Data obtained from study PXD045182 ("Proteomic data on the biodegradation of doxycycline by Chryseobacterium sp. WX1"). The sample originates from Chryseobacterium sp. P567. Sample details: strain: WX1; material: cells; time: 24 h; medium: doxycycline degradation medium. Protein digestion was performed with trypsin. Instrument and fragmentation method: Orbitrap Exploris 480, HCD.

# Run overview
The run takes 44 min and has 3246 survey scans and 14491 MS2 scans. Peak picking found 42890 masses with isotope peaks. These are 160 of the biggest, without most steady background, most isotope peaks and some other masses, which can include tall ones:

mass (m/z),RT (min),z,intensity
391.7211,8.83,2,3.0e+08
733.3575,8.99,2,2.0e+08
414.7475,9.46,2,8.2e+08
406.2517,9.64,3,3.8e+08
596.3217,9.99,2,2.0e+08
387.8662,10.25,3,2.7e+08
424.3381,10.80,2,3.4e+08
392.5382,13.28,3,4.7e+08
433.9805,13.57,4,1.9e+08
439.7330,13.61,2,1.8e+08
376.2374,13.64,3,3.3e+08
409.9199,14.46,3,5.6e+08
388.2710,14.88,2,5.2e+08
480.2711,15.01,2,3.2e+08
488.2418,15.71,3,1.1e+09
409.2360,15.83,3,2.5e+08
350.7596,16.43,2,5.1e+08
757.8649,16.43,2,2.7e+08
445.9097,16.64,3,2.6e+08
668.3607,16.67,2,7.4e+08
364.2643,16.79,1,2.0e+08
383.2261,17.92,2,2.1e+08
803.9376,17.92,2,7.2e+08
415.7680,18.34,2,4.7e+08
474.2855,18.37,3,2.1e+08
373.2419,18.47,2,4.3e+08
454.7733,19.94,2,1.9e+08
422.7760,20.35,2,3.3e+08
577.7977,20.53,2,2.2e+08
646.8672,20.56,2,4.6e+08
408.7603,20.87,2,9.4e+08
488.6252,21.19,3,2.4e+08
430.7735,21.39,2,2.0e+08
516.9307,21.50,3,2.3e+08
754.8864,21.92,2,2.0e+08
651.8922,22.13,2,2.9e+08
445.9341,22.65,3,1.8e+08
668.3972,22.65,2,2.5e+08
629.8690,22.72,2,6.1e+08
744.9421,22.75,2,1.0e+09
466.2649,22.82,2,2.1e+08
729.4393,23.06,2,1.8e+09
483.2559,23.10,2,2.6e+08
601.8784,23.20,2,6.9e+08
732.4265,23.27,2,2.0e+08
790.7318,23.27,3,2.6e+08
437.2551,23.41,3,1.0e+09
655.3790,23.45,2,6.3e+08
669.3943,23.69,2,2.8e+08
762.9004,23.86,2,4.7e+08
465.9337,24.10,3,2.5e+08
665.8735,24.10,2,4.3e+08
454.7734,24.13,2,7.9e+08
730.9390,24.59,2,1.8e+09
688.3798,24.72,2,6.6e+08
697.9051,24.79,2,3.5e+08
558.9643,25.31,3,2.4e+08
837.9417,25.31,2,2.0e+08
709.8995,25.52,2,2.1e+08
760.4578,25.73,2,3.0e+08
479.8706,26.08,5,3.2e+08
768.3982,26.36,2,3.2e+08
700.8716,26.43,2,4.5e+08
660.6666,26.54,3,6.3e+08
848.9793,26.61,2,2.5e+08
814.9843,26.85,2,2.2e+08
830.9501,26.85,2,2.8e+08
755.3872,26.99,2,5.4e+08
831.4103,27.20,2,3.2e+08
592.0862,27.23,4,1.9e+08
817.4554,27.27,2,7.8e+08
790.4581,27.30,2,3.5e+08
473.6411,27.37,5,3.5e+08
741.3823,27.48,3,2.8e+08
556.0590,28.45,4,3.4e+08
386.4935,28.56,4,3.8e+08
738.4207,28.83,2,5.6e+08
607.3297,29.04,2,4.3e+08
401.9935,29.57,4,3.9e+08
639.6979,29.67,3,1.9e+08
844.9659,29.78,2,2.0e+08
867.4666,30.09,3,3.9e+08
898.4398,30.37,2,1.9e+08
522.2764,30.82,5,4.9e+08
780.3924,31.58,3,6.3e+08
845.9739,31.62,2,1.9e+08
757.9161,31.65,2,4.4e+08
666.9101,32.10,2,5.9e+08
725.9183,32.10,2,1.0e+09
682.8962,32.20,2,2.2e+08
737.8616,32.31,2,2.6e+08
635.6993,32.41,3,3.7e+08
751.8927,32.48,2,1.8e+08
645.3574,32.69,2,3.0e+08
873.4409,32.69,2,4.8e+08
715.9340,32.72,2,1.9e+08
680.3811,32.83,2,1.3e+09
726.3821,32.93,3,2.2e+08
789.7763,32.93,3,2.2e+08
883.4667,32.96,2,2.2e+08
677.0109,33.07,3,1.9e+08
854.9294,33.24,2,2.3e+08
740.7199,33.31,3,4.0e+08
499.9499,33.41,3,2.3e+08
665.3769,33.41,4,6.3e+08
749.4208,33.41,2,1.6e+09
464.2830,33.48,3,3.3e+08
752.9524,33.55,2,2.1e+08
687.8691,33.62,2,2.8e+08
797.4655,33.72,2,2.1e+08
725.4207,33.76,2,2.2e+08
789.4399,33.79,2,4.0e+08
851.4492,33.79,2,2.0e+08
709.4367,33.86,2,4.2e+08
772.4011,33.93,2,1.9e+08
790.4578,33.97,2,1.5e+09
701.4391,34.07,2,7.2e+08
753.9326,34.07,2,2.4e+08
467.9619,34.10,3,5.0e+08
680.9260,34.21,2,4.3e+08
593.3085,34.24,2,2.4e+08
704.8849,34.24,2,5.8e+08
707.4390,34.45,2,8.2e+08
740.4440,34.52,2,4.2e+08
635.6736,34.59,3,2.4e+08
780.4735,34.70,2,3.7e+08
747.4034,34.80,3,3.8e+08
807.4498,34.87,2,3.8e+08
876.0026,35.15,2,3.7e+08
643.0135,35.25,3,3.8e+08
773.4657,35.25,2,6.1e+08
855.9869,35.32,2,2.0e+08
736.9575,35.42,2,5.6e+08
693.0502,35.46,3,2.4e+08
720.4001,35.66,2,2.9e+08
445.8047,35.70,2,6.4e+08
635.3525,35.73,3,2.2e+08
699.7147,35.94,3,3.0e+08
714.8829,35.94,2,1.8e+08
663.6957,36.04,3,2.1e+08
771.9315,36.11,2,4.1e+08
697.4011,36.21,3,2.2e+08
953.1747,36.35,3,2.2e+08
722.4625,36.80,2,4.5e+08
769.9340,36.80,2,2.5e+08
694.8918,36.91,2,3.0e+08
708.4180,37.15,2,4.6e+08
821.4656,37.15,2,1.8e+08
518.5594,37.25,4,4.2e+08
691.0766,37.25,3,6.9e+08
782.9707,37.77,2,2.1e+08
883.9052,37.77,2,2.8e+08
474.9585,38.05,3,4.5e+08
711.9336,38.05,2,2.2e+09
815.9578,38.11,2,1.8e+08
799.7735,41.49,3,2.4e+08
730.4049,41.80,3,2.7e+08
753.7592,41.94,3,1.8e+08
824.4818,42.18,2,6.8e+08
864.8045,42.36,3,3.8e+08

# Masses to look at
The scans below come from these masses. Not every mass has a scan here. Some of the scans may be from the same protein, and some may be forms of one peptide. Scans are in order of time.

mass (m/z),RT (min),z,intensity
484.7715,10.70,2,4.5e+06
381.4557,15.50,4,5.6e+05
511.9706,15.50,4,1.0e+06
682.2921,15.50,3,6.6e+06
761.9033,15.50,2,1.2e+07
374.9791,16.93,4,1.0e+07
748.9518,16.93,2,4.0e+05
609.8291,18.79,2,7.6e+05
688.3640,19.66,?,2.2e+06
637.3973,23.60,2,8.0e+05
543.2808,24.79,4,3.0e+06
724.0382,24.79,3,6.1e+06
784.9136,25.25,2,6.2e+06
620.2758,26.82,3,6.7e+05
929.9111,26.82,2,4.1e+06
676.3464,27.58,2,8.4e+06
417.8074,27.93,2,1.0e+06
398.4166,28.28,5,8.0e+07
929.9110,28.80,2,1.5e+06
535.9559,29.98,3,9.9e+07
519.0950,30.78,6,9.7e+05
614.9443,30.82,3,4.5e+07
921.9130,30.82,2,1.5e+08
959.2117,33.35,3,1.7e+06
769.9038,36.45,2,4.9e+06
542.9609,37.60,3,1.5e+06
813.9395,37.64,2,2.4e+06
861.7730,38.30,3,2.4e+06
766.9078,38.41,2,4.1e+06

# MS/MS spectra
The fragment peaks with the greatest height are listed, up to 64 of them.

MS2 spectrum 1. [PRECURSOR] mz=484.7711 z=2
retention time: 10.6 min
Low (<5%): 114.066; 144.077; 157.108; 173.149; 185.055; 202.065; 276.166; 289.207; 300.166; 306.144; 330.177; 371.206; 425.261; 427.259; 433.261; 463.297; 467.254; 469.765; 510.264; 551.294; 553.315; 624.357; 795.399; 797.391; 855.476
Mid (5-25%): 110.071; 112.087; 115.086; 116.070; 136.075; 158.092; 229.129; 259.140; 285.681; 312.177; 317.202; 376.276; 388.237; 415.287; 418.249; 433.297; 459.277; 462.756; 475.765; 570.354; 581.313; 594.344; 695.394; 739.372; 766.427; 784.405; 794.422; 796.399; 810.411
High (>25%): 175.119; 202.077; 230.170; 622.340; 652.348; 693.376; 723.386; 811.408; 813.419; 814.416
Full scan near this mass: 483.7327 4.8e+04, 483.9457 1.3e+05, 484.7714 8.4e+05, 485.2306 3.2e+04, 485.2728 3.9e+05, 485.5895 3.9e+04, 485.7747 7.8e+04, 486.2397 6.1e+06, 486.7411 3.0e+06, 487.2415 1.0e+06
Rank 1: [TMT6plex]-SAAYATR
Confidence: 0.98
Other possibilities: none
Fragment matches: y(1) 175.12, y(6) 652.35, b(4) 622.34, cleaved tag 230.17, b(5) 693.38, b(3) 459.28, y(1)-NH3 158.09, imm Y 136.08, b(6) 794.42, imm R-NH3 112.09, y(2)-NH3 259.14, precursor-H2O^2 475.77, b(1) 317.20, b(2) 388.24, a(6) 766.43, a(4) 594.34, y(1)-H2O 157.11, a(1) 289.21, AAY internal 306.14, y(2) 276.17, y(3)-NH3 330.18, y(4) 510.26

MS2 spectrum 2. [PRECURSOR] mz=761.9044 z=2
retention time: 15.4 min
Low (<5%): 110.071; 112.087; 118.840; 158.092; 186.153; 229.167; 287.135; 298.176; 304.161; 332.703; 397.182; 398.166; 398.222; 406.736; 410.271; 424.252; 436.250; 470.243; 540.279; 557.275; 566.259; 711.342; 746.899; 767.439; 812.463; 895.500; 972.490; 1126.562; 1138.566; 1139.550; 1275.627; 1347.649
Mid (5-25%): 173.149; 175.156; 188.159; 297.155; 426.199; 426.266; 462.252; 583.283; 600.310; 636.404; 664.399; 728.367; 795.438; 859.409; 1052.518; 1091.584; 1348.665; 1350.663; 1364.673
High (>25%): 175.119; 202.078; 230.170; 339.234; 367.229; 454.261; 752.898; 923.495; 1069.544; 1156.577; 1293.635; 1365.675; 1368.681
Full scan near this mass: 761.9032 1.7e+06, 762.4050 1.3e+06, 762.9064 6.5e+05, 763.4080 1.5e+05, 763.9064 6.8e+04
Rank 1: [TMT6plex]-HSPLMQPAQER
Confidence: 0.99
Other possibilities: none
Fragment matches: y(9) 1069.54, cleaved tag 230.17, y(10) 1156.58, b(1) 367.23, b(2) 454.26, precursor-H2O^2 752.90, b(6) 923.50, y(1) 175.12, a(1) 339.23, y(5) 600.31, y(5)-NH3 583.28, b(5) 795.44, a(2) 426.27, b(4) 664.40, y(7) 859.41, b(6)^2 462.25, QPA internal 297.16, y(6) 728.37, a(4) 636.40, b(8) 1091.58, PAQE internal 426.20, y(9)-NH3 1052.52, y(10)-H2O 1138.57, y(8) 972.49, y(10)-NH3 1139.55, a(5) 767.44, b(2)-H2O 436.25, imm H 110.07, a(6) 895.50, y(1)-NH3 158.09, y(6)-NH3 711.34, y(2) 304.16, b(5)^2 398.22, PLMQ internal 470.24, imm R-NH3 112.09, SPL internal 298.18, y(2)-NH3 287.14

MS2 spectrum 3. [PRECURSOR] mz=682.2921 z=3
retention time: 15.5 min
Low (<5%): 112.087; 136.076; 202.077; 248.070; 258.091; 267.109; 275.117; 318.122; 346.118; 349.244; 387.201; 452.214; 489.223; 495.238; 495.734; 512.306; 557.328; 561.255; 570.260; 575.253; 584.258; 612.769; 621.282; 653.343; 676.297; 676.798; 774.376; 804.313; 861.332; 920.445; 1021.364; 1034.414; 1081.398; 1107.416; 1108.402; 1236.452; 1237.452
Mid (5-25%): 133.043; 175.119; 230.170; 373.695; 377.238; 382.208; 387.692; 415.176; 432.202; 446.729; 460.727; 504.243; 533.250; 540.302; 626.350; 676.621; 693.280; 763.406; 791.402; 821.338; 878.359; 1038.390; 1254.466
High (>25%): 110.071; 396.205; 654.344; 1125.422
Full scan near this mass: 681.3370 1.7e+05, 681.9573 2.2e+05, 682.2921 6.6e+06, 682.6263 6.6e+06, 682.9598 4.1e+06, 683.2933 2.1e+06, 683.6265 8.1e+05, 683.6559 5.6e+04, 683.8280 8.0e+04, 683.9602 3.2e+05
Rank 1: [TMT6plex]-FYNHESC[Carbamidomethyl]GQC[Carbamidomethyl]TPC[Carbamidomethyl]R
Confidence: 0.99
Other possibilities: none
Fragment matches: imm H 110.07, b(3) 654.34, y(9) 1125.42, b(4)^2 396.21, y(7) 878.36, b(5)^2 460.73, y(3) 432.20, y(8) 1038.39, y(5) 693.28, y(3)-NH3 415.18, b(2) 540.30, y(10) 1254.47, b(6)^2 504.24, a(3) 626.35, y(1) 175.12, b(4) 791.40, y(4) 533.25, b(1) 377.24, b(4)-NH3^2 387.69, precursor-NH3^3 676.62, cleaved tag 230.17, y(6) 821.34, a(4) 763.41, imm C(cam) 133.04, b(5)-NH3^2 452.21, b(8)^2 612.77, b(5) 920.45, b(6)-NH3^2 495.73, b(6)-H2O^2 495.24, y(9)-NH3 1108.40, b(9)^2 676.80, PC[Carbamidomethyl] internal 258.09, b(7)^2 584.26, b(4)-NH3 774.38, y(2)-NH3 318.12, y(10)-H2O isotope 1237.45, HE internal 267.11, y(6)-NH3 804.31, y(7)-NH3 861.33, y(10)-H2O 1236.45, C[Carbamidomethyl]GQ internal 346.12, b(4)-H2O^2 387.20, SC[Carbamidomethyl] internal 248.07, b(7)-H2O^2 575.25, y(9)-H2O 1107.42, y(8)-NH3 1021.36, imm Y 136.08, a(1) 349.24, a(2) 512.31, imm R-NH3 112.09

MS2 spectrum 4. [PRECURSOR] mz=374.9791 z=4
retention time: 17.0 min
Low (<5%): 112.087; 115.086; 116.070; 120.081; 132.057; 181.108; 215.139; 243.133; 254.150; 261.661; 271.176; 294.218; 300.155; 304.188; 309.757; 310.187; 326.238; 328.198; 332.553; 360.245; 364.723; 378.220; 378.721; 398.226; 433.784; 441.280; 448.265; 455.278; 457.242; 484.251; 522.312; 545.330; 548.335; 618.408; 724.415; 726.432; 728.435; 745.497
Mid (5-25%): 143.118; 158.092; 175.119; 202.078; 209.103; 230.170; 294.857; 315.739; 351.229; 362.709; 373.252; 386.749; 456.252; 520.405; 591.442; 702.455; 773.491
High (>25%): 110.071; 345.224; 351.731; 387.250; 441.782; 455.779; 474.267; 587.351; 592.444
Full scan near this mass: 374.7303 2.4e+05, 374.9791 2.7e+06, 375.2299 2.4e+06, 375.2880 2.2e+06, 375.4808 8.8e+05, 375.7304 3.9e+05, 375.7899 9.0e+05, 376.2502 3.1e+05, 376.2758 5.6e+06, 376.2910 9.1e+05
Rank 1: [TMT6plex]-K[TMT6plex]DAHIEGIR
Confidence: 0.99
Other possibilities: none
Fragment matches: b(2)^2 351.73, imm H 110.07, y(4) 474.27, b(4)^2 455.78, b(3)^2 387.25, y(3) 345.22, y(5) 587.35, y(1) 175.12, cleaved tag 230.17, y(1)-NH3 158.09, AH internal 209.10, b(3) 773.49, y(4)-H2O 456.25, y(6)^2 362.71, b(2) 702.46, y(7)^2 398.23, IE-CO internal 215.14, b(4)^3 304.19, y(3)-NH3 328.20, y(4)-NH3 457.24, IEG internal 300.16, b(1)^2 294.22, AH-CO internal 181.11, imm R-NH3 112.09, y(2)-NH3 271.18, a(3) 745.50, IE internal 243.13, y(6) 724.42

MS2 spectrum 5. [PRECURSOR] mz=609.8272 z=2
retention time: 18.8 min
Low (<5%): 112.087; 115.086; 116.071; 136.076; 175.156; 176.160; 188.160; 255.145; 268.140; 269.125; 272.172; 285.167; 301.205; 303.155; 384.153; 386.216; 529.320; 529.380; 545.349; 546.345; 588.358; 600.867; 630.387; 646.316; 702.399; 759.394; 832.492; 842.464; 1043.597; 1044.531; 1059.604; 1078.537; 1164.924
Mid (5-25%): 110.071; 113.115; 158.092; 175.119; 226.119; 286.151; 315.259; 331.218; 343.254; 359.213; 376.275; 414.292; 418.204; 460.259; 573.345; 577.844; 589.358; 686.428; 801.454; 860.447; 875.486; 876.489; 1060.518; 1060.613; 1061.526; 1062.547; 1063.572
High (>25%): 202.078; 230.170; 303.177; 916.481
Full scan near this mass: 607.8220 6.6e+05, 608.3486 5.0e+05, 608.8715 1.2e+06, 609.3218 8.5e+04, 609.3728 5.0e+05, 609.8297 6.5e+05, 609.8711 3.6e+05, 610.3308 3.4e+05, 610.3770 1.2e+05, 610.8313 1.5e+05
Rank 1: [TMT6plex]-ETIIDDQR
Confidence: 0.90
Other possibilities: none
Fragment matches: y(2) 303.18, b(6) 916.48, cleaved tag 230.17, y(1) 175.12, b(5) 801.45, b(3) 573.35, b(2) 460.26, y(3) 418.20, b(4) 686.43, b(1) 359.21, y(2)-NH3 286.15, y(7) 860.45, a(1) 331.22, y(1)-NH3 158.09, b(7) 1044.53, a(3) 545.35, y(2)-H2O 285.17, y(6) 759.39, imm R-NH3 112.09, y(5) 646.32

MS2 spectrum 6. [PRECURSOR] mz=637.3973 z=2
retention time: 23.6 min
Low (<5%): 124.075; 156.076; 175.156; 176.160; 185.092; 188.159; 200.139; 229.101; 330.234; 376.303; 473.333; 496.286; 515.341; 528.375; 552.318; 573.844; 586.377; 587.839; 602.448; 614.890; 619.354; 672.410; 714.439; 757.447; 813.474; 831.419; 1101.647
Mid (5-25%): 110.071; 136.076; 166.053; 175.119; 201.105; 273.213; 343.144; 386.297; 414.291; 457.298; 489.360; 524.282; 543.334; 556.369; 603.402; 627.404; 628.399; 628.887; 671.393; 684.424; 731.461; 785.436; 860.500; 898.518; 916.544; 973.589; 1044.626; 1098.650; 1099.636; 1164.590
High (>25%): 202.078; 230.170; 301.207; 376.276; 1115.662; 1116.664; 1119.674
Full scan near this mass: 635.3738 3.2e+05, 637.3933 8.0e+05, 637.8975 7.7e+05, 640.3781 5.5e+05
Rank 1: [TMT6plex]-AIEQNLK[TMT6plex]
Confidence: 0.99
Other possibilities: none
Fragment matches: cleaved tag 230.17, y(1) 376.28, b(1) 301.21, b(5) 785.44, b(3) 543.33, y(5) 860.50, precursor-NH3^2 628.89, b(2) 414.29, y(6) 973.59, y(2) 489.36, y(4) 731.46, b(4) 671.39, y(3) 603.40, b(6) 898.52, a(1) 273.21, a(2) 386.30, a(3) 515.34, y(3)-NH3 586.38, y(4)-NH3 714.44

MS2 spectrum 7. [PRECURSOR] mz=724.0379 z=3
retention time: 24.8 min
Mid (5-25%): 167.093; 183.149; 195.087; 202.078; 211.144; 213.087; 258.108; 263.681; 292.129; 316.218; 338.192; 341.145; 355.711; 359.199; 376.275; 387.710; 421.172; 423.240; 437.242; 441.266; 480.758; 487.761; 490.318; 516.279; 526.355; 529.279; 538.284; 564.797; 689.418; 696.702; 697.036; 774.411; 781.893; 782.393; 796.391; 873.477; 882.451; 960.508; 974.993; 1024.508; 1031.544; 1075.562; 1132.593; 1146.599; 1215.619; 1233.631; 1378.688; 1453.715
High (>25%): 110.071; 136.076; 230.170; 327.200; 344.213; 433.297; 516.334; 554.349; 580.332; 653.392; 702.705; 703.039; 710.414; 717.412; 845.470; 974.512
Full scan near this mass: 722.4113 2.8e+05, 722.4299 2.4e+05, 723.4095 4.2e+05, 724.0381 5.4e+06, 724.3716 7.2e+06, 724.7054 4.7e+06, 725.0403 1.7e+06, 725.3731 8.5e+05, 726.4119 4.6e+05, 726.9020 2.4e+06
Rank 1: [TMT6plex]-NPIYQETASYGHM[Oxidation]GK[TMT6plex]
Confidence: 0.99
Other possibilities: none
Fragment matches: y(3)-CH4SO 516.33, imm H 110.07, y(2) 433.30, b(3) 554.35, b(1) 344.21, b(4) 717.41, imm Y 136.08, precursor-CH4SO^3 isotope 703.04, y(5)-CH4SO 710.41, cleaved tag 230.17, b(5) 845.47, y(4)-CH4SO^2 327.20, b(6) 974.51, precursor-CH4SO^3 702.71, y(3) 580.33, y(4)-CH4SO 653.39, y(7)-CH4SO 960.51, y(4)^2 359.20, GH internal 195.09, YQ internal 292.13, GH-CO internal 167.09, y(5) 774.41, b(9) 1233.63, a(3) 526.36, b(11) 1453.72, b(7) 1075.56, y(6)-CH4SO 873.48, y(5)-CH4SO^2 355.71, y(1) 376.28, y(8)-CH4SO 1031.54, b(8) 1146.60, b(2) 441.27, y(5)^2 387.71, a(1) 316.22, b(9)-H2O 1215.62, QE internal 258.11, PI-CO internal 183.15, YQE internal 421.17, a(4) 689.42, y(9)-CH4SO 1132.59, PI internal 211.14, y(7) 1024.51, b(10)-H2O 1378.69

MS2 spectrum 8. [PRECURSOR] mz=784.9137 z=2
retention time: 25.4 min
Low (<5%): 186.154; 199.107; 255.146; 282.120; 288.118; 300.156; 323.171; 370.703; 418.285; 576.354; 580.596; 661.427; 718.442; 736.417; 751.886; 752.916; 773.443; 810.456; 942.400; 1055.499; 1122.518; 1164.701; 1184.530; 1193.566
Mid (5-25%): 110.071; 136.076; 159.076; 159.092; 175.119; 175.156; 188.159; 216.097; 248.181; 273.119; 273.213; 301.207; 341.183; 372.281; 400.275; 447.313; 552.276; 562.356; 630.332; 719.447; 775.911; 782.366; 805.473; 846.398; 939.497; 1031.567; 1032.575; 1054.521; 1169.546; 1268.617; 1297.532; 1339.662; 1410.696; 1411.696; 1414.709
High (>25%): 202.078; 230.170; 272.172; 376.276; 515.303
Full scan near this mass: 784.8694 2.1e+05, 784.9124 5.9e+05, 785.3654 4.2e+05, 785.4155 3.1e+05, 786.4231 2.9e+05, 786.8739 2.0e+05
Rank 1: [TMT6plex]-AVN[Deamidated]DESFEAK[TMT6plex]
Confidence: 0.99
Other possibilities: none
Fragment matches: cleaved tag 230.17, y(1) 376.28, b(3) 515.30, y(7) 1054.52, y(8) 1169.55, b(2) 400.28, b(1) 301.21, b(4) 630.33, y(2) 447.31, precursor-H2O^2 775.91, a(1) 273.21, y(6) 939.50, y(9) 1268.62, a(2) 372.28, b(6) 846.40, b(8) 1122.52, y(5) 810.46, y(3) 576.35

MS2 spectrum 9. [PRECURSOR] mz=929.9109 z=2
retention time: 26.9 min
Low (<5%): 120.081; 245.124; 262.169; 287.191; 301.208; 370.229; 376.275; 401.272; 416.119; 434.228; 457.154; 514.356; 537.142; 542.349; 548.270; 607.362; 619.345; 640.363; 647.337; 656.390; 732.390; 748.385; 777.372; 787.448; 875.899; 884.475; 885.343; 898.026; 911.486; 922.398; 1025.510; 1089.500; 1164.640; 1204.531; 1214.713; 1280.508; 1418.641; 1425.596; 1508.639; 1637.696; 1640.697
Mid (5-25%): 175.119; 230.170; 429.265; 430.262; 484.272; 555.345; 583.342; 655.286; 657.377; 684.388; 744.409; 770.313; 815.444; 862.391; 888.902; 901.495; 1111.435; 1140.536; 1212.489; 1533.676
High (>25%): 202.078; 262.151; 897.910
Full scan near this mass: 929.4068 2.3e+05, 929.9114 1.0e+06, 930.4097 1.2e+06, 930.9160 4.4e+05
Rank 1: [TMT6plex]-GM[Oxidation]NVTPEDDFMDSR
Confidence: 0.99
Other possibilities: none
Fragment matches: precursor-CH4SO^2 897.91, y(2) 262.15, y(5) 655.29, b(5)-CH4SO 684.39, y(9) 1111.44, cleaved tag 230.17, y(6) 770.31, b(12)-CH4SO 1533.68, b(4)-CH4SO 583.34, b(9)-CH4SO 1140.54, y(1) 175.12, y(10) 1212.49, b(3)-CH4SO 484.27, b(8)-CH4SO 1025.51, b(5) 748.39, y(7) 885.34, b(4) 647.34, y(12) 1425.60, b(2)-CH4SO 370.23, imm F 120.08, b(9) 1204.53, b(8) 1089.50, PEDD internal 457.15, y(2)-NH3 245.12, b(1) 287.19, a(4) 619.35, y(13)-CH4SO 1508.64, b(3) 548.27, b(2) 434.23, b(11)-CH4SO 1418.64

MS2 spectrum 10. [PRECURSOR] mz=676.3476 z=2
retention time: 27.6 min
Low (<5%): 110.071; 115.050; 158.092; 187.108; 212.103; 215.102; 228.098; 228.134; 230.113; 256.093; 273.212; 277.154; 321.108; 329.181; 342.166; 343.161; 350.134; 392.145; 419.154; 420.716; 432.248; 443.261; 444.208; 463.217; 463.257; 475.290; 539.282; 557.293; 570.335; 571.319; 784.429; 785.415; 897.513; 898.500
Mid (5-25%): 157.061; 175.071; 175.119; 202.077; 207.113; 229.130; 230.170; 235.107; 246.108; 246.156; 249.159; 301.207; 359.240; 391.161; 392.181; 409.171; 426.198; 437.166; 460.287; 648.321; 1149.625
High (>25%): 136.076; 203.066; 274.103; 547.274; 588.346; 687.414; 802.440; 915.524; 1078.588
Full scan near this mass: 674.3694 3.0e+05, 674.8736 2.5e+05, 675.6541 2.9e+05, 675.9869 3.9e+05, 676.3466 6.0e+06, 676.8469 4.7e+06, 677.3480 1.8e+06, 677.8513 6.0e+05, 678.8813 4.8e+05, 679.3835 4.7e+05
Rank 1: SDAYLDVQTIAR
Confidence: 0.99
Other possibilities: none
Fragment matches: y(7) 802.44, y(8) 915.52, b(3) 274.10, imm Y 136.08, b(2) 203.07, y(6) 687.41, y(9) 1078.59, y(5) 588.35, y(1) 175.12, AY-CO internal 207.11, a(2) 175.07, y(4) 460.29, a(4) 409.17, AY internal 235.11, YL-CO internal 249.16, y(10) 1149.63, y(2) 246.16, b(4) 437.17, YLD internal 392.18, y(3) 359.24, y(2)-NH3 229.13, a(3) 246.11, y(5)-NH3 571.32, QT internal 230.11, DVQT internal 444.21, y(7)-NH3 785.42, b(3)-H2O 256.09, YL internal 277.15, y(5)-H2O 570.34, QT-H2O internal 212.10, DVQ internal 343.16, y(7)-H2O 784.43, DAY internal 350.13, VQ internal 228.13, y(8)-H2O 897.51, y(1)-NH3 158.09, DAYL internal 463.22, VQT internal 329.18, DV internal 215.10, y(4)-NH3 443.26, DV-CO internal 187.11, b(4)-H2O 419.15, y(8)-NH3 898.50

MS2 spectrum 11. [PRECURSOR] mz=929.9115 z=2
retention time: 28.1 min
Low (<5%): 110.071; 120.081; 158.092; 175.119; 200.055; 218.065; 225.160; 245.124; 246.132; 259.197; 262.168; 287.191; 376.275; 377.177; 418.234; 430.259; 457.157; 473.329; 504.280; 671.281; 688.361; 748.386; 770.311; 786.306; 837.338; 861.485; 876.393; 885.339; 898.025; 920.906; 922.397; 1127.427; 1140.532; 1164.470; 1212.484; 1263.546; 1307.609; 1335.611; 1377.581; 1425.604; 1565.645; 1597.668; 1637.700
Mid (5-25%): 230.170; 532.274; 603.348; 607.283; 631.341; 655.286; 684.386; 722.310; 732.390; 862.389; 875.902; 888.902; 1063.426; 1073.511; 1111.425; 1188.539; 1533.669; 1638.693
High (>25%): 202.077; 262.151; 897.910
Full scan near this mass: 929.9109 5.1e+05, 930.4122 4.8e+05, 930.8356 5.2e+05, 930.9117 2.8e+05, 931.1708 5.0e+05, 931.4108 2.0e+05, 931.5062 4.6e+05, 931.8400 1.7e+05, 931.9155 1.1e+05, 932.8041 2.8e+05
The same precursor as scan 9. A modification may sit on another residue here, which would move the fragments between the two sites. Shared peaks include scan 9's b(1), y(1) and y(2).
Rank 1: [TMT6plex]-GMNVTPEDDFM[Oxidation]DSR
Confidence: 0.99
Other possibilities: none
Fragment matches: precursor-CH4SO^2 897.91, y(2) 262.15, b(5) 732.39, b(4) 631.34, b(12)-CH4SO 1533.67, b(9) 1188.54, y(9)-CH4SO 1063.43, cleaved tag 230.17, b(3) 532.27, y(5)-CH4SO 607.28, y(6)-CH4SO 722.31, a(4) 603.35, b(8) 1073.51, y(1) 175.12, a(10) 1307.61, b(1) 287.19, y(5) 671.28, imm F 120.08, y(9) 1127.43, b(2) 418.23, y(3) 377.18, y(1)-NH3 158.09, precursor-H2O^2 920.91, y(6) 786.31, b(12) 1597.67, a(3) 504.28, y(12)-CH4SO 1377.58, b(10) 1335.61, y(2)-NH3 245.12, y(7)-CH4SO 837.34, a(1) 259.20, y(11)-CH4SO 1263.55, PEDD internal 457.16

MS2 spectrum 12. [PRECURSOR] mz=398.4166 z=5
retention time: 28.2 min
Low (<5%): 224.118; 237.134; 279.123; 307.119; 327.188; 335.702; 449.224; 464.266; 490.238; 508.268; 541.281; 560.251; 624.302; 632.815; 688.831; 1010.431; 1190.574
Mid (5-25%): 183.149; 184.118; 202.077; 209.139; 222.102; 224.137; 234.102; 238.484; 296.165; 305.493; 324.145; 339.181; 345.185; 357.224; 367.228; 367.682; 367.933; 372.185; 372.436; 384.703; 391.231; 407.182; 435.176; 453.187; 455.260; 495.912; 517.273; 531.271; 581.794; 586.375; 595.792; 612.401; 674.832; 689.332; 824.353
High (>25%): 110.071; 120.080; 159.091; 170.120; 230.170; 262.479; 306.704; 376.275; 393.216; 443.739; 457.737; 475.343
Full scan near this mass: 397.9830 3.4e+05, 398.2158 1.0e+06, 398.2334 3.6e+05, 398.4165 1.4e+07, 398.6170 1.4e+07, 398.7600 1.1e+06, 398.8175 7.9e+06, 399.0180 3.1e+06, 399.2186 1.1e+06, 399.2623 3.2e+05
Rank 1: [TMT6plex]-HFRDEFEWHVK[TMT6plex]
Confidence: 0.99
Other possibilities: none
Fragment matches: y(1) 376.28, imm F 120.08, imm H 110.07, y(2) 475.34, b(5)^2 457.74, b(4)^2 393.22, y(3)^2 306.70, imm W 159.09, b(4)^3 262.48, cleaved tag 230.17, b(7)^2 595.79, b(1)^2 184.12, b(5)^3 305.49, b(6)^2 531.27, b(1) 367.23, y(4)-NH3^2 391.23, y(3) 612.40, y(5)-H2O^2 455.26, WH internal 324.15, EWH-H2O internal 435.18, b(4)-NH3^2 384.70, EWH internal 453.19, HV-CO internal 209.14, b(8)^2 isotope 689.33, b(3)^3 224.14, b(5)-NH3^2 449.22, y(10)^3 541.28, b(8)^2 688.83, HV internal 237.13, b(3)^2 335.70, y(5)^2 464.27, b(7) 1190.57, b(3)-NH3^2 327.19

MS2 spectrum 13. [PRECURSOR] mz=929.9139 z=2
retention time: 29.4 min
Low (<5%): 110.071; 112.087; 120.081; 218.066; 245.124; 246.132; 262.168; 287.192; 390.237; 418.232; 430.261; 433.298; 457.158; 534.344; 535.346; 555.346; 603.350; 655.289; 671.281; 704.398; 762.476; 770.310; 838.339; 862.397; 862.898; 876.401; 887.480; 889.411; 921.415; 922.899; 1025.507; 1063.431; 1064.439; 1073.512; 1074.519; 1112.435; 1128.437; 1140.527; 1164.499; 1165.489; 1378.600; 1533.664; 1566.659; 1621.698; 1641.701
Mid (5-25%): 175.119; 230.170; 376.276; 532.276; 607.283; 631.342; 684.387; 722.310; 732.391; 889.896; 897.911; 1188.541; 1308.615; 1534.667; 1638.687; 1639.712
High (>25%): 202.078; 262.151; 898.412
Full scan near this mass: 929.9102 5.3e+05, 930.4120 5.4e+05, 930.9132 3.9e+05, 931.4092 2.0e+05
Same precursor as scan 11. Shared peaks include that scan's b(3), b(4), b(5), b(8), b(9), y(1), y(2) and y(5).
Rank 1: [TMT6plex]-GMNVTPEDDFM[Oxidation]DSR
Confidence: 0.99
Other possibilities: none
Fragment matches: y(2) 262.15, cleaved tag 230.17, precursor-CH4SO^2 897.91, b(5) 732.39, b(3) 532.28, y(5)-CH4SO 607.28, y(1) 175.12, b(4) 631.34, y(6)-CH4SO 722.31, b(9) 1188.54, a(4) 603.35, y(9)-CH4SO isotope 1064.44, y(9)-CH4SO 1063.43, imm F 120.08, b(8) isotope 1074.52, b(8) 1073.51, b(1) 287.19, b(2) 418.23, a(5) 704.40, b(12)-CH4SO 1533.66, y(5) 671.28, PEDD internal 457.16, a(2) 390.24, imm R-NH3 112.09, y(2)-NH3 245.12

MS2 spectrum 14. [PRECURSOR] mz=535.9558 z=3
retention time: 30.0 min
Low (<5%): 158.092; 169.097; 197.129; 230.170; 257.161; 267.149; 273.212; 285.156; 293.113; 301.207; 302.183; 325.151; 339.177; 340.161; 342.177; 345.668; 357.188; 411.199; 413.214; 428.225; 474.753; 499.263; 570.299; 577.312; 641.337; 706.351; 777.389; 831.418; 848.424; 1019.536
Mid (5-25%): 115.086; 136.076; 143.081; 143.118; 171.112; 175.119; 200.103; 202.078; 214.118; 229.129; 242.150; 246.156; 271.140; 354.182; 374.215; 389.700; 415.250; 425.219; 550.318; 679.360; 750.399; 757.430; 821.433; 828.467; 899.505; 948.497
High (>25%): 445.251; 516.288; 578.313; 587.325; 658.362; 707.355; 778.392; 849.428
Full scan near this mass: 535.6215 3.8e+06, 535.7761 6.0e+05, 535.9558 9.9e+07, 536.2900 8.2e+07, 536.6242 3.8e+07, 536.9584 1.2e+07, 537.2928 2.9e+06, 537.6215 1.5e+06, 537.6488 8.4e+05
Rank 1: [TMT6plex]-ANYEAAVAAAAQAR
Confidence: 0.99
Other possibilities: none
Fragment matches: b(6) 849.43, y(7) 658.36, b(5) 778.39, b(4) 707.36, y(6) 587.33, y(5) 516.29, b(3) 578.31, y(4) 445.25, y(8) 757.43, b(2) 415.25, y(1) 175.12, AA internal 143.08, imm Y 136.08, AV-CO internal 143.12, AA-CO internal 115.09, AV internal 171.11, y(9) 828.47, y(3) 374.22, a(6) 821.43, a(3) 550.32, a(4) 679.36, AAA internal 214.12, b(7) 948.50, a(5) 750.40, AAQ internal 271.14, y(10) 899.51, y(2)-NH3 229.13, AQ internal 200.10, AAV internal 242.15, y(2) 246.16, AAAA internal 285.16, AAAQ internal 342.18, y(1)-NH3 158.09, b(1) 301.21, y(3)-NH3 357.19, y(4)-NH3 428.23, cleaved tag 230.17, y(6)-NH3 570.30, y(7)-NH3 641.34, b(6)-H2O 831.42, y(5)-NH3 499.26, b(8) 1019.54, a(1) 273.21, YE internal 293.11

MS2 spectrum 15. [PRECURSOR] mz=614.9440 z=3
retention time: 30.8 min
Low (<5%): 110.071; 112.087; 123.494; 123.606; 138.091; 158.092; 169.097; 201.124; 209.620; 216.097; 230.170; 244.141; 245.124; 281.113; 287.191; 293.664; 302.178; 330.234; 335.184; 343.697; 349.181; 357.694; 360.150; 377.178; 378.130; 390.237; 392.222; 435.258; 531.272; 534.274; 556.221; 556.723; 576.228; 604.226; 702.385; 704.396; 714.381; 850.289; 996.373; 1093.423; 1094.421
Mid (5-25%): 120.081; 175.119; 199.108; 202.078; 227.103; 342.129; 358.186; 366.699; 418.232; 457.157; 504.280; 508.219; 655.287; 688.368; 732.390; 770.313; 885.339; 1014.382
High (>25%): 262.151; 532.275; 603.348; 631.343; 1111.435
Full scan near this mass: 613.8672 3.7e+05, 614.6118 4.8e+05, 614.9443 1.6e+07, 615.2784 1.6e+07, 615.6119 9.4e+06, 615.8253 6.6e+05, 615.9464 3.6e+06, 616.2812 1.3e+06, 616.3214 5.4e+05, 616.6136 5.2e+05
Against scan 9, the neutral mass is about 16.00 Da lighter. Recurring here: scan 9's b(1), y(1), y(2), y(5), y(6), y(7) and y(9). Moved by the same mass: that scan's b(2) to 418.23, b(3) to 532.28, b(4) to 631.34, b(5) to 732.39.
Rank 1: [TMT6plex]-GMNVTPEDDFMDSR
Confidence: 0.99
Other possibilities: none
Fragment matches: b(3) 532.28, y(2) 262.15, b(4) 631.34, y(9) 1111.44, a(4) 603.35, y(5) 655.29, b(2) 418.23, b(5) 732.39, y(7) 885.34, y(6) 770.31, y(8) 1014.38, TP internal 199.11, a(3) 504.28, PE internal 227.10, imm F 120.08, PEDD internal 457.16, y(1) 175.12, PED internal 342.13, y(4) 508.22, cleaved tag 230.17, y(3) 377.18, a(5) 704.40, a(2) 390.24, b(1) 287.19, y(8)-H2O 996.37, y(9)^2 isotope 556.72, y(9)^2 556.22, b(5)-H2O 714.38, y(2)-NH3 245.12, y(9)-H2O isotope 1094.42, DDF internal 378.13, y(1)-NH3 158.09, VT internal 201.12, PEDDF internal 604.23, y(9)-H2O 1093.42, y(3)-NH3 360.15, y(2)-H2O 244.14, imm R-NH3 112.09

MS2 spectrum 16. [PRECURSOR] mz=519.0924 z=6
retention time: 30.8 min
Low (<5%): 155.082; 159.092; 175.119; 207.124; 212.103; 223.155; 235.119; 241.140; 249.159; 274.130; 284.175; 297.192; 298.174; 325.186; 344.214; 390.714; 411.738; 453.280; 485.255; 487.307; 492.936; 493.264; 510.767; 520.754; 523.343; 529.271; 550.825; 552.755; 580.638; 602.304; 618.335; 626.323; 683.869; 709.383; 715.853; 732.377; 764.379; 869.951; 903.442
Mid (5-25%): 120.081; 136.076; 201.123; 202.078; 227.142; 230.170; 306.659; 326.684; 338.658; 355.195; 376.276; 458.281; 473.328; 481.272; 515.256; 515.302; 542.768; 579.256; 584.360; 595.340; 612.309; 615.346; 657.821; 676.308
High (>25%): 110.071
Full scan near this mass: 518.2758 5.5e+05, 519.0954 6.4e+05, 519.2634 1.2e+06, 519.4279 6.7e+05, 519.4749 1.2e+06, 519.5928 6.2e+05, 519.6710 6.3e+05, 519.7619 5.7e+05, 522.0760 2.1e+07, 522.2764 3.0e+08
Rank 1: [TMT6plex]-NHIDLM[Oxidation]DFTLHPGGIVHGPHPGAM[Oxidation]ER
Confidence: 0.90
Other possibilities: none
Fragment matches: imm H 110.07, b(4)^2 355.20, b(2) 481.27, imm F 120.08, y(6)^2 338.66, y(6)-CH4SO 612.31, y(5)-CH4SO 515.26, b(7)^2 542.77, cleaved tag 230.17, y(6) 676.31, y(5) 579.26, b(9)-H2O^2 657.82, y(6)-CH4SO^2 306.66, b(1) 344.21, b(4) 709.38, b(5)^2 411.74, a(2) 453.28, y(15)^2 764.38, PG internal 155.08, HP-CO internal 207.12, y(1) 175.12, b(2)^2 241.14, y(15)-CH4SO^2 732.38, PGG internal 212.10, y(10)^2 552.76, HP internal 235.12, b(6)^2 485.26, y(9)-CH4SO 903.44, PGGI internal 325.19, y(10)-CH4SO^2 520.75, y(14)^2 715.85

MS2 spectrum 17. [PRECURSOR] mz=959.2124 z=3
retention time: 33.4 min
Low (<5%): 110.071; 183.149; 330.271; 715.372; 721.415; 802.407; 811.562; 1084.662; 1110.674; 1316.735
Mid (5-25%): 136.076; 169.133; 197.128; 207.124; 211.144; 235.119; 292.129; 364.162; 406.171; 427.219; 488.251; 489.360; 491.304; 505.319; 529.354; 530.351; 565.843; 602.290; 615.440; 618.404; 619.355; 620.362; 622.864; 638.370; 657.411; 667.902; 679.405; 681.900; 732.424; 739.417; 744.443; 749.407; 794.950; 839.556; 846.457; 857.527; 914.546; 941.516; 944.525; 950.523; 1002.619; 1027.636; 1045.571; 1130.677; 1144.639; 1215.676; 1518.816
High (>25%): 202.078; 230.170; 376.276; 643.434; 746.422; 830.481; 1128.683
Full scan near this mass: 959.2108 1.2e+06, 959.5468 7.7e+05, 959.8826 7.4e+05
Rank 1: K[TMT6plex]ATIPVYQNITTTAVTNPDEIK[TMT6plex]
Confidence: 0.95
Other possibilities: [TMT6plex]-KATIPVYQNITTTAVTNPDEIK[TMT6plex] (confidence 0.05)
Fragment matches (first sequence): y(1) 376.28, b(4) 643.43, cleaved tag 230.17, y(5) 830.48, y(7) 1045.57, b(6) 839.56, b(9)^2 622.86, b(10)^2 679.41, y(6) 944.53, y(3) 618.40, b(3) 530.35, y(8) 1144.64, b(7) 1002.62, a(4) 615.44, PVYQN internal 602.29, b(8) 1130.68, y(9) 1215.68, y(2) 489.36, PVYQ internal 488.25, imm Y 136.08, PV internal 197.13, b(8)^2 565.84, YQN internal 406.17, y(12) 1518.82, IP internal 211.14, YQ internal 292.13, PV-CO internal 169.13, y(10) 1316.74, PVYQNI internal 715.37, a(6) 811.56, a(1) 330.27, b(11)-NH3^2 721.42, IP-CO internal 183.15

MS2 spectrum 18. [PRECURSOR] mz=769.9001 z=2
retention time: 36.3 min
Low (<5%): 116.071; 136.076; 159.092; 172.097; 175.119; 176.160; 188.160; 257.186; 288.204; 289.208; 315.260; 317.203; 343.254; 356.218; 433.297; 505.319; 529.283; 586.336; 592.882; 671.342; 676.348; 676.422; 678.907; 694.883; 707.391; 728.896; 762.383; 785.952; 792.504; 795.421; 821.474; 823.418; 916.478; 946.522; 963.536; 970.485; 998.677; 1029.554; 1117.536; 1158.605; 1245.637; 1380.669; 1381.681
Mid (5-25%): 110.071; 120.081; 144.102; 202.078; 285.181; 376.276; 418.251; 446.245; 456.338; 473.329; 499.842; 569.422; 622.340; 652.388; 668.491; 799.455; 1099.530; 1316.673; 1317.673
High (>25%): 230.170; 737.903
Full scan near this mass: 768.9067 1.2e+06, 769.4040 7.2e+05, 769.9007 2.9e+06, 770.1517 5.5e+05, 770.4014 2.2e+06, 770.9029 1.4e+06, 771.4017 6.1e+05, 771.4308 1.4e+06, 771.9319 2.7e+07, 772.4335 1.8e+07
Rank 1: [TMT6plex]-SEM[Oxidation]FFFEK[TMT6plex]
Confidence: 0.90
Other possibilities: none
Fragment matches: precursor-CH4SO^2 737.90, cleaved tag 230.17, y(1) 376.28, b(2) 446.25, y(3) 652.39, imm F 120.08, y(4) 799.46, a(2) 418.25, b(7)-CH4SO 1099.53, y(5) 946.52, y(2) 505.32, b(5)-CH4SO 823.42, b(1) 317.20, b(4)-CH4SO 676.35, b(3)-CH4SO 529.28, b(6)-CH4SO 970.49, a(1) 289.21, y(7)-CH4SO 1158.61

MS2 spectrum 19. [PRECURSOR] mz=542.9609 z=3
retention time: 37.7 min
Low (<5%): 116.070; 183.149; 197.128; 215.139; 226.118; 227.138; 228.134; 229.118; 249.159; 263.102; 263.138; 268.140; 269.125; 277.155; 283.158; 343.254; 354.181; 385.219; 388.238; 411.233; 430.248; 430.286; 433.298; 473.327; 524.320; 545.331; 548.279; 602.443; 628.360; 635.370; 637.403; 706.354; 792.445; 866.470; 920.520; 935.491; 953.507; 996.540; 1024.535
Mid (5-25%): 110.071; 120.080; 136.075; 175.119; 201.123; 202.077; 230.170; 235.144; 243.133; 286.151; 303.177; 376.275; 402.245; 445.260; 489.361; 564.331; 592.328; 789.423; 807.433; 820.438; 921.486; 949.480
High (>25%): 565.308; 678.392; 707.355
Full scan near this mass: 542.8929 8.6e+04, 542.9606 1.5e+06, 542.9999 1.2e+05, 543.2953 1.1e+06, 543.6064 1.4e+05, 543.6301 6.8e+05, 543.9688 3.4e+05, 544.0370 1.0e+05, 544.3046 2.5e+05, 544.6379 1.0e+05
Rank 1: [TMT6plex]-GTGFDLEIYVQR
Confidence: 0.99
Other possibilities: none
Fragment matches: b(5) 707.36, y(4) 565.31, y(5) 678.39, b(7) 949.48, y(6) 807.43, imm F 120.08, b(6) 820.44, imm Y 136.08, y(3) 402.25, b(3) 445.26, y(1) 175.12, b(4) 592.33, y(2)-NH3 286.15, y(2) 303.18, cleaved tag 230.17, a(4) 564.33, a(7) 921.49, DL-CO internal 201.12, LE internal 243.13, y(6)-H2O 789.42, YV-CO internal 235.14, LE-CO internal 215.14, y(7) 920.52, IY internal 277.16, IY-CO internal 249.16, y(4)-NH3 548.28, b(2) 388.24, y(3)-NH3 385.22, VQ internal 228.13, DL internal 229.12, a(6) 792.45, YV internal 263.14, FD internal 263.10, y(4)^2 283.16

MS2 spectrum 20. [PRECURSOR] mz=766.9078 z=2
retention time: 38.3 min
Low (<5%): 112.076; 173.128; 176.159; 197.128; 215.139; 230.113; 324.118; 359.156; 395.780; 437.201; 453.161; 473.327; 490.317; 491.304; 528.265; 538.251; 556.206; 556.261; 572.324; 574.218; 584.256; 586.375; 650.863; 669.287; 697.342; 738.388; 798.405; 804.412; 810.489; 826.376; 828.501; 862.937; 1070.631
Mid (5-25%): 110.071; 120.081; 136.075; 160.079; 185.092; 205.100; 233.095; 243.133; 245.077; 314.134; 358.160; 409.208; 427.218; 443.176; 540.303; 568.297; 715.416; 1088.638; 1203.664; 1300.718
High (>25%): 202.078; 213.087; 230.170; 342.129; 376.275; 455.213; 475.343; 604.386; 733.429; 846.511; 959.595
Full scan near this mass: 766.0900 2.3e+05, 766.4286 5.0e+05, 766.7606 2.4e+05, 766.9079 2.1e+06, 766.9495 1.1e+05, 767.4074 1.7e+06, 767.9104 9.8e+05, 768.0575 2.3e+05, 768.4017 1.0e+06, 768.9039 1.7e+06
Rank 1: MTPDEILEEVK[TMT6plex]
Confidence: 0.99
Other possibilities: none
Fragment matches: y(5) 846.51, PDE internal 342.13, y(4) 733.43, y(1) 376.28, y(3) 604.39, y(2) 475.34, PDEI internal 455.21, PD internal 213.09, cleaved tag 230.17, y(6) 959.60, a(2) 205.10, y(9) 1300.72, y(7) 1088.64, y(4)-H2O 715.42, TPD internal 314.13, PDEIL internal 568.30, y(8) 1203.66, PD-CO internal 185.09, DEI internal 358.16, b(2) 233.10, TPDE internal 443.18, EI internal 243.13, DE internal 245.08, y(3)-H2O 586.38, b(5)-H2O 556.21, y(5)-H2O 828.50, b(5) 574.22, b(6)-H2O 669.29, PDEILE internal 697.34, y(7)-H2O 1070.63, EI-CO internal 215.14, y(9)^2 650.86, PDE-H2O internal 324.12

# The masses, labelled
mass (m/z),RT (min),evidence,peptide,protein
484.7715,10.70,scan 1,[TMT6plex]-SAAYATR,metK
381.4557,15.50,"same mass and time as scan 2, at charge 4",[TMT6plex]-HSPLMQPAQER,fabD
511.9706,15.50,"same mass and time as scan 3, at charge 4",[TMT6plex]-FYNHESC[Carbamidomethyl]GQC[Carbamidomethyl]TPC[Carbamidomethyl]R,NADH-quinone oxidoreductase subunit F (A0A0N0IUK7)
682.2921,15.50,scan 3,[TMT6plex]-FYNHESC[Carbamidomethyl]GQC[Carbamidomethyl]TPC[Carbamidomethyl]R,NADH-quinone oxidoreductase subunit F (A0A0N0IUK7)
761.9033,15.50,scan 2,[TMT6plex]-HSPLMQPAQER,fabD
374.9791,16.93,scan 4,[TMT6plex]-K[TMT6plex]DAHIEGIR,NADH-quinone oxidoreductase subunit F (A0A0N0IUK7)
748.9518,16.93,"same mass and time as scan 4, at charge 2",[TMT6plex]-K[TMT6plex]DAHIEGIR,NADH-quinone oxidoreductase subunit F (A0A0N0IUK7)
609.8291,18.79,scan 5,[TMT6plex]-ETIIDDQR,DNA mismatch repair protein MutS (A0AAD1DUL0)
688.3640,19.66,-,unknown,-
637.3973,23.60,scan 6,[TMT6plex]-AIEQNLK[TMT6plex],metK
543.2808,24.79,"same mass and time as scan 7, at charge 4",[TMT6plex]-NPIYQETASYGHM[Oxidation]GK[TMT6plex],metK
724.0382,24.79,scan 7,[TMT6plex]-NPIYQETASYGHM[Oxidation]GK[TMT6plex],metK
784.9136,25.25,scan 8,[TMT6plex]-AVN[Deamidated]DESFEAK[TMT6plex],metK
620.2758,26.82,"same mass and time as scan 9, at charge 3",[TMT6plex]-GM[Oxidation]NVTPEDDFMDSR,"Homogentisate 1,2-dioxygenase (A0A0N0ZU84)"
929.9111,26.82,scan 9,[TMT6plex]-GM[Oxidation]NVTPEDDFMDSR,"Homogentisate 1,2-dioxygenase (A0A0N0ZU84)"
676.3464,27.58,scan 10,SDAYLDVQTIAR,metK
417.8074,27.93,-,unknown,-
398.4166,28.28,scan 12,[TMT6plex]-HFRDEFEWHVK[TMT6plex],NADH-quinone oxidoreductase subunit F (A0A0N0IUK7)
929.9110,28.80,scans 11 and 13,[TMT6plex]-GMNVTPEDDFM[Oxidation]DSR,"Homogentisate 1,2-dioxygenase (A0A0N0ZU84)"
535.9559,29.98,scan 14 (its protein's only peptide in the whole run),[TMT6plex]-ANYEAAVAAAAQAR,Efflux RND transporter periplasmic adaptor subunit (A0A411DK79) (rests on one peptide)
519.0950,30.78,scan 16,[TMT6plex]-NHIDLM[Oxidation]DFTLHPGGIVHGPHPGAM[Oxidation]ER,"Homogentisate 1,2-dioxygenase (A0A0N0ZU84)"
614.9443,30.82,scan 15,[TMT6plex]-GMNVTPEDDFMDSR,"Homogentisate 1,2-dioxygenase (A0A0N0ZU84)"
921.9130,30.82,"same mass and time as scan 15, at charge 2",[TMT6plex]-GMNVTPEDDFMDSR,"Homogentisate 1,2-dioxygenase (A0A0N0ZU84)"
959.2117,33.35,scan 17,K[TMT6plex]ATIPVYQNITTTAVTNPDEIK[TMT6plex] (site uncertain),fabD
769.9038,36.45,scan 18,[TMT6plex]-SEM[Oxidation]FFFEK[TMT6plex],DNA mismatch repair protein MutS (A0AAD1DUL0)
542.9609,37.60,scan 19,[TMT6plex]-GTGFDLEIYVQR,NADH-quinone oxidoreductase subunit F (A0A0N0IUK7)
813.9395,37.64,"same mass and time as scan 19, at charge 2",[TMT6plex]-GTGFDLEIYVQR,NADH-quinone oxidoreductase subunit F (A0A0N0IUK7)
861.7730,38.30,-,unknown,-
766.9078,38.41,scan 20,MTPDEILEEVK[TMT6plex],NADH-quinone oxidoreductase subunit F (A0A0N0IUK7)

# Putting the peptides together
- Scans 1, 6, 7, 8 and 10: 5 peptides of S-adenosylmethionine synthase (metK, A0A411DNV9, Chryseobacterium indologenes). These scans cover residues 58-69, 109-118, 293-299, 361-367 and 370-384 of its 426 residues.
- Scans 2 and 17: 2 peptides of Malonyl CoA-acyl carrier protein transacylase (fabD, A0A411DR06, Chryseobacterium indologenes). These scans cover residues 194-204 and 216-237 of its 291 residues.
- Scans 3, 4, 12, 19 and 20: 5 peptides of NADH-quinone oxidoreductase subunit F (AOB46_18555, A0A0N0IUK7, Chryseobacterium indologenes). These scans cover residues 8-16, 36-46, 152-163, 348-361 and 416-426 of its 452 residues.
- Scans 5 and 18: 2 peptides of DNA mismatch repair protein MutS (EG352_09170, A0AAD1DUL0, Chryseobacterium indologenes). These scans cover residues 189-196 and 372-379 of its 715 residues.
- Scans 9, 11, 13, 15 and 16: 2 peptides of Homogentisate 1,2-dioxygenase (AOB46_15965, A0A0N0ZU84, Chryseobacterium indologenes). These scans cover residues 77-90 and 318-343 of its 395 residues.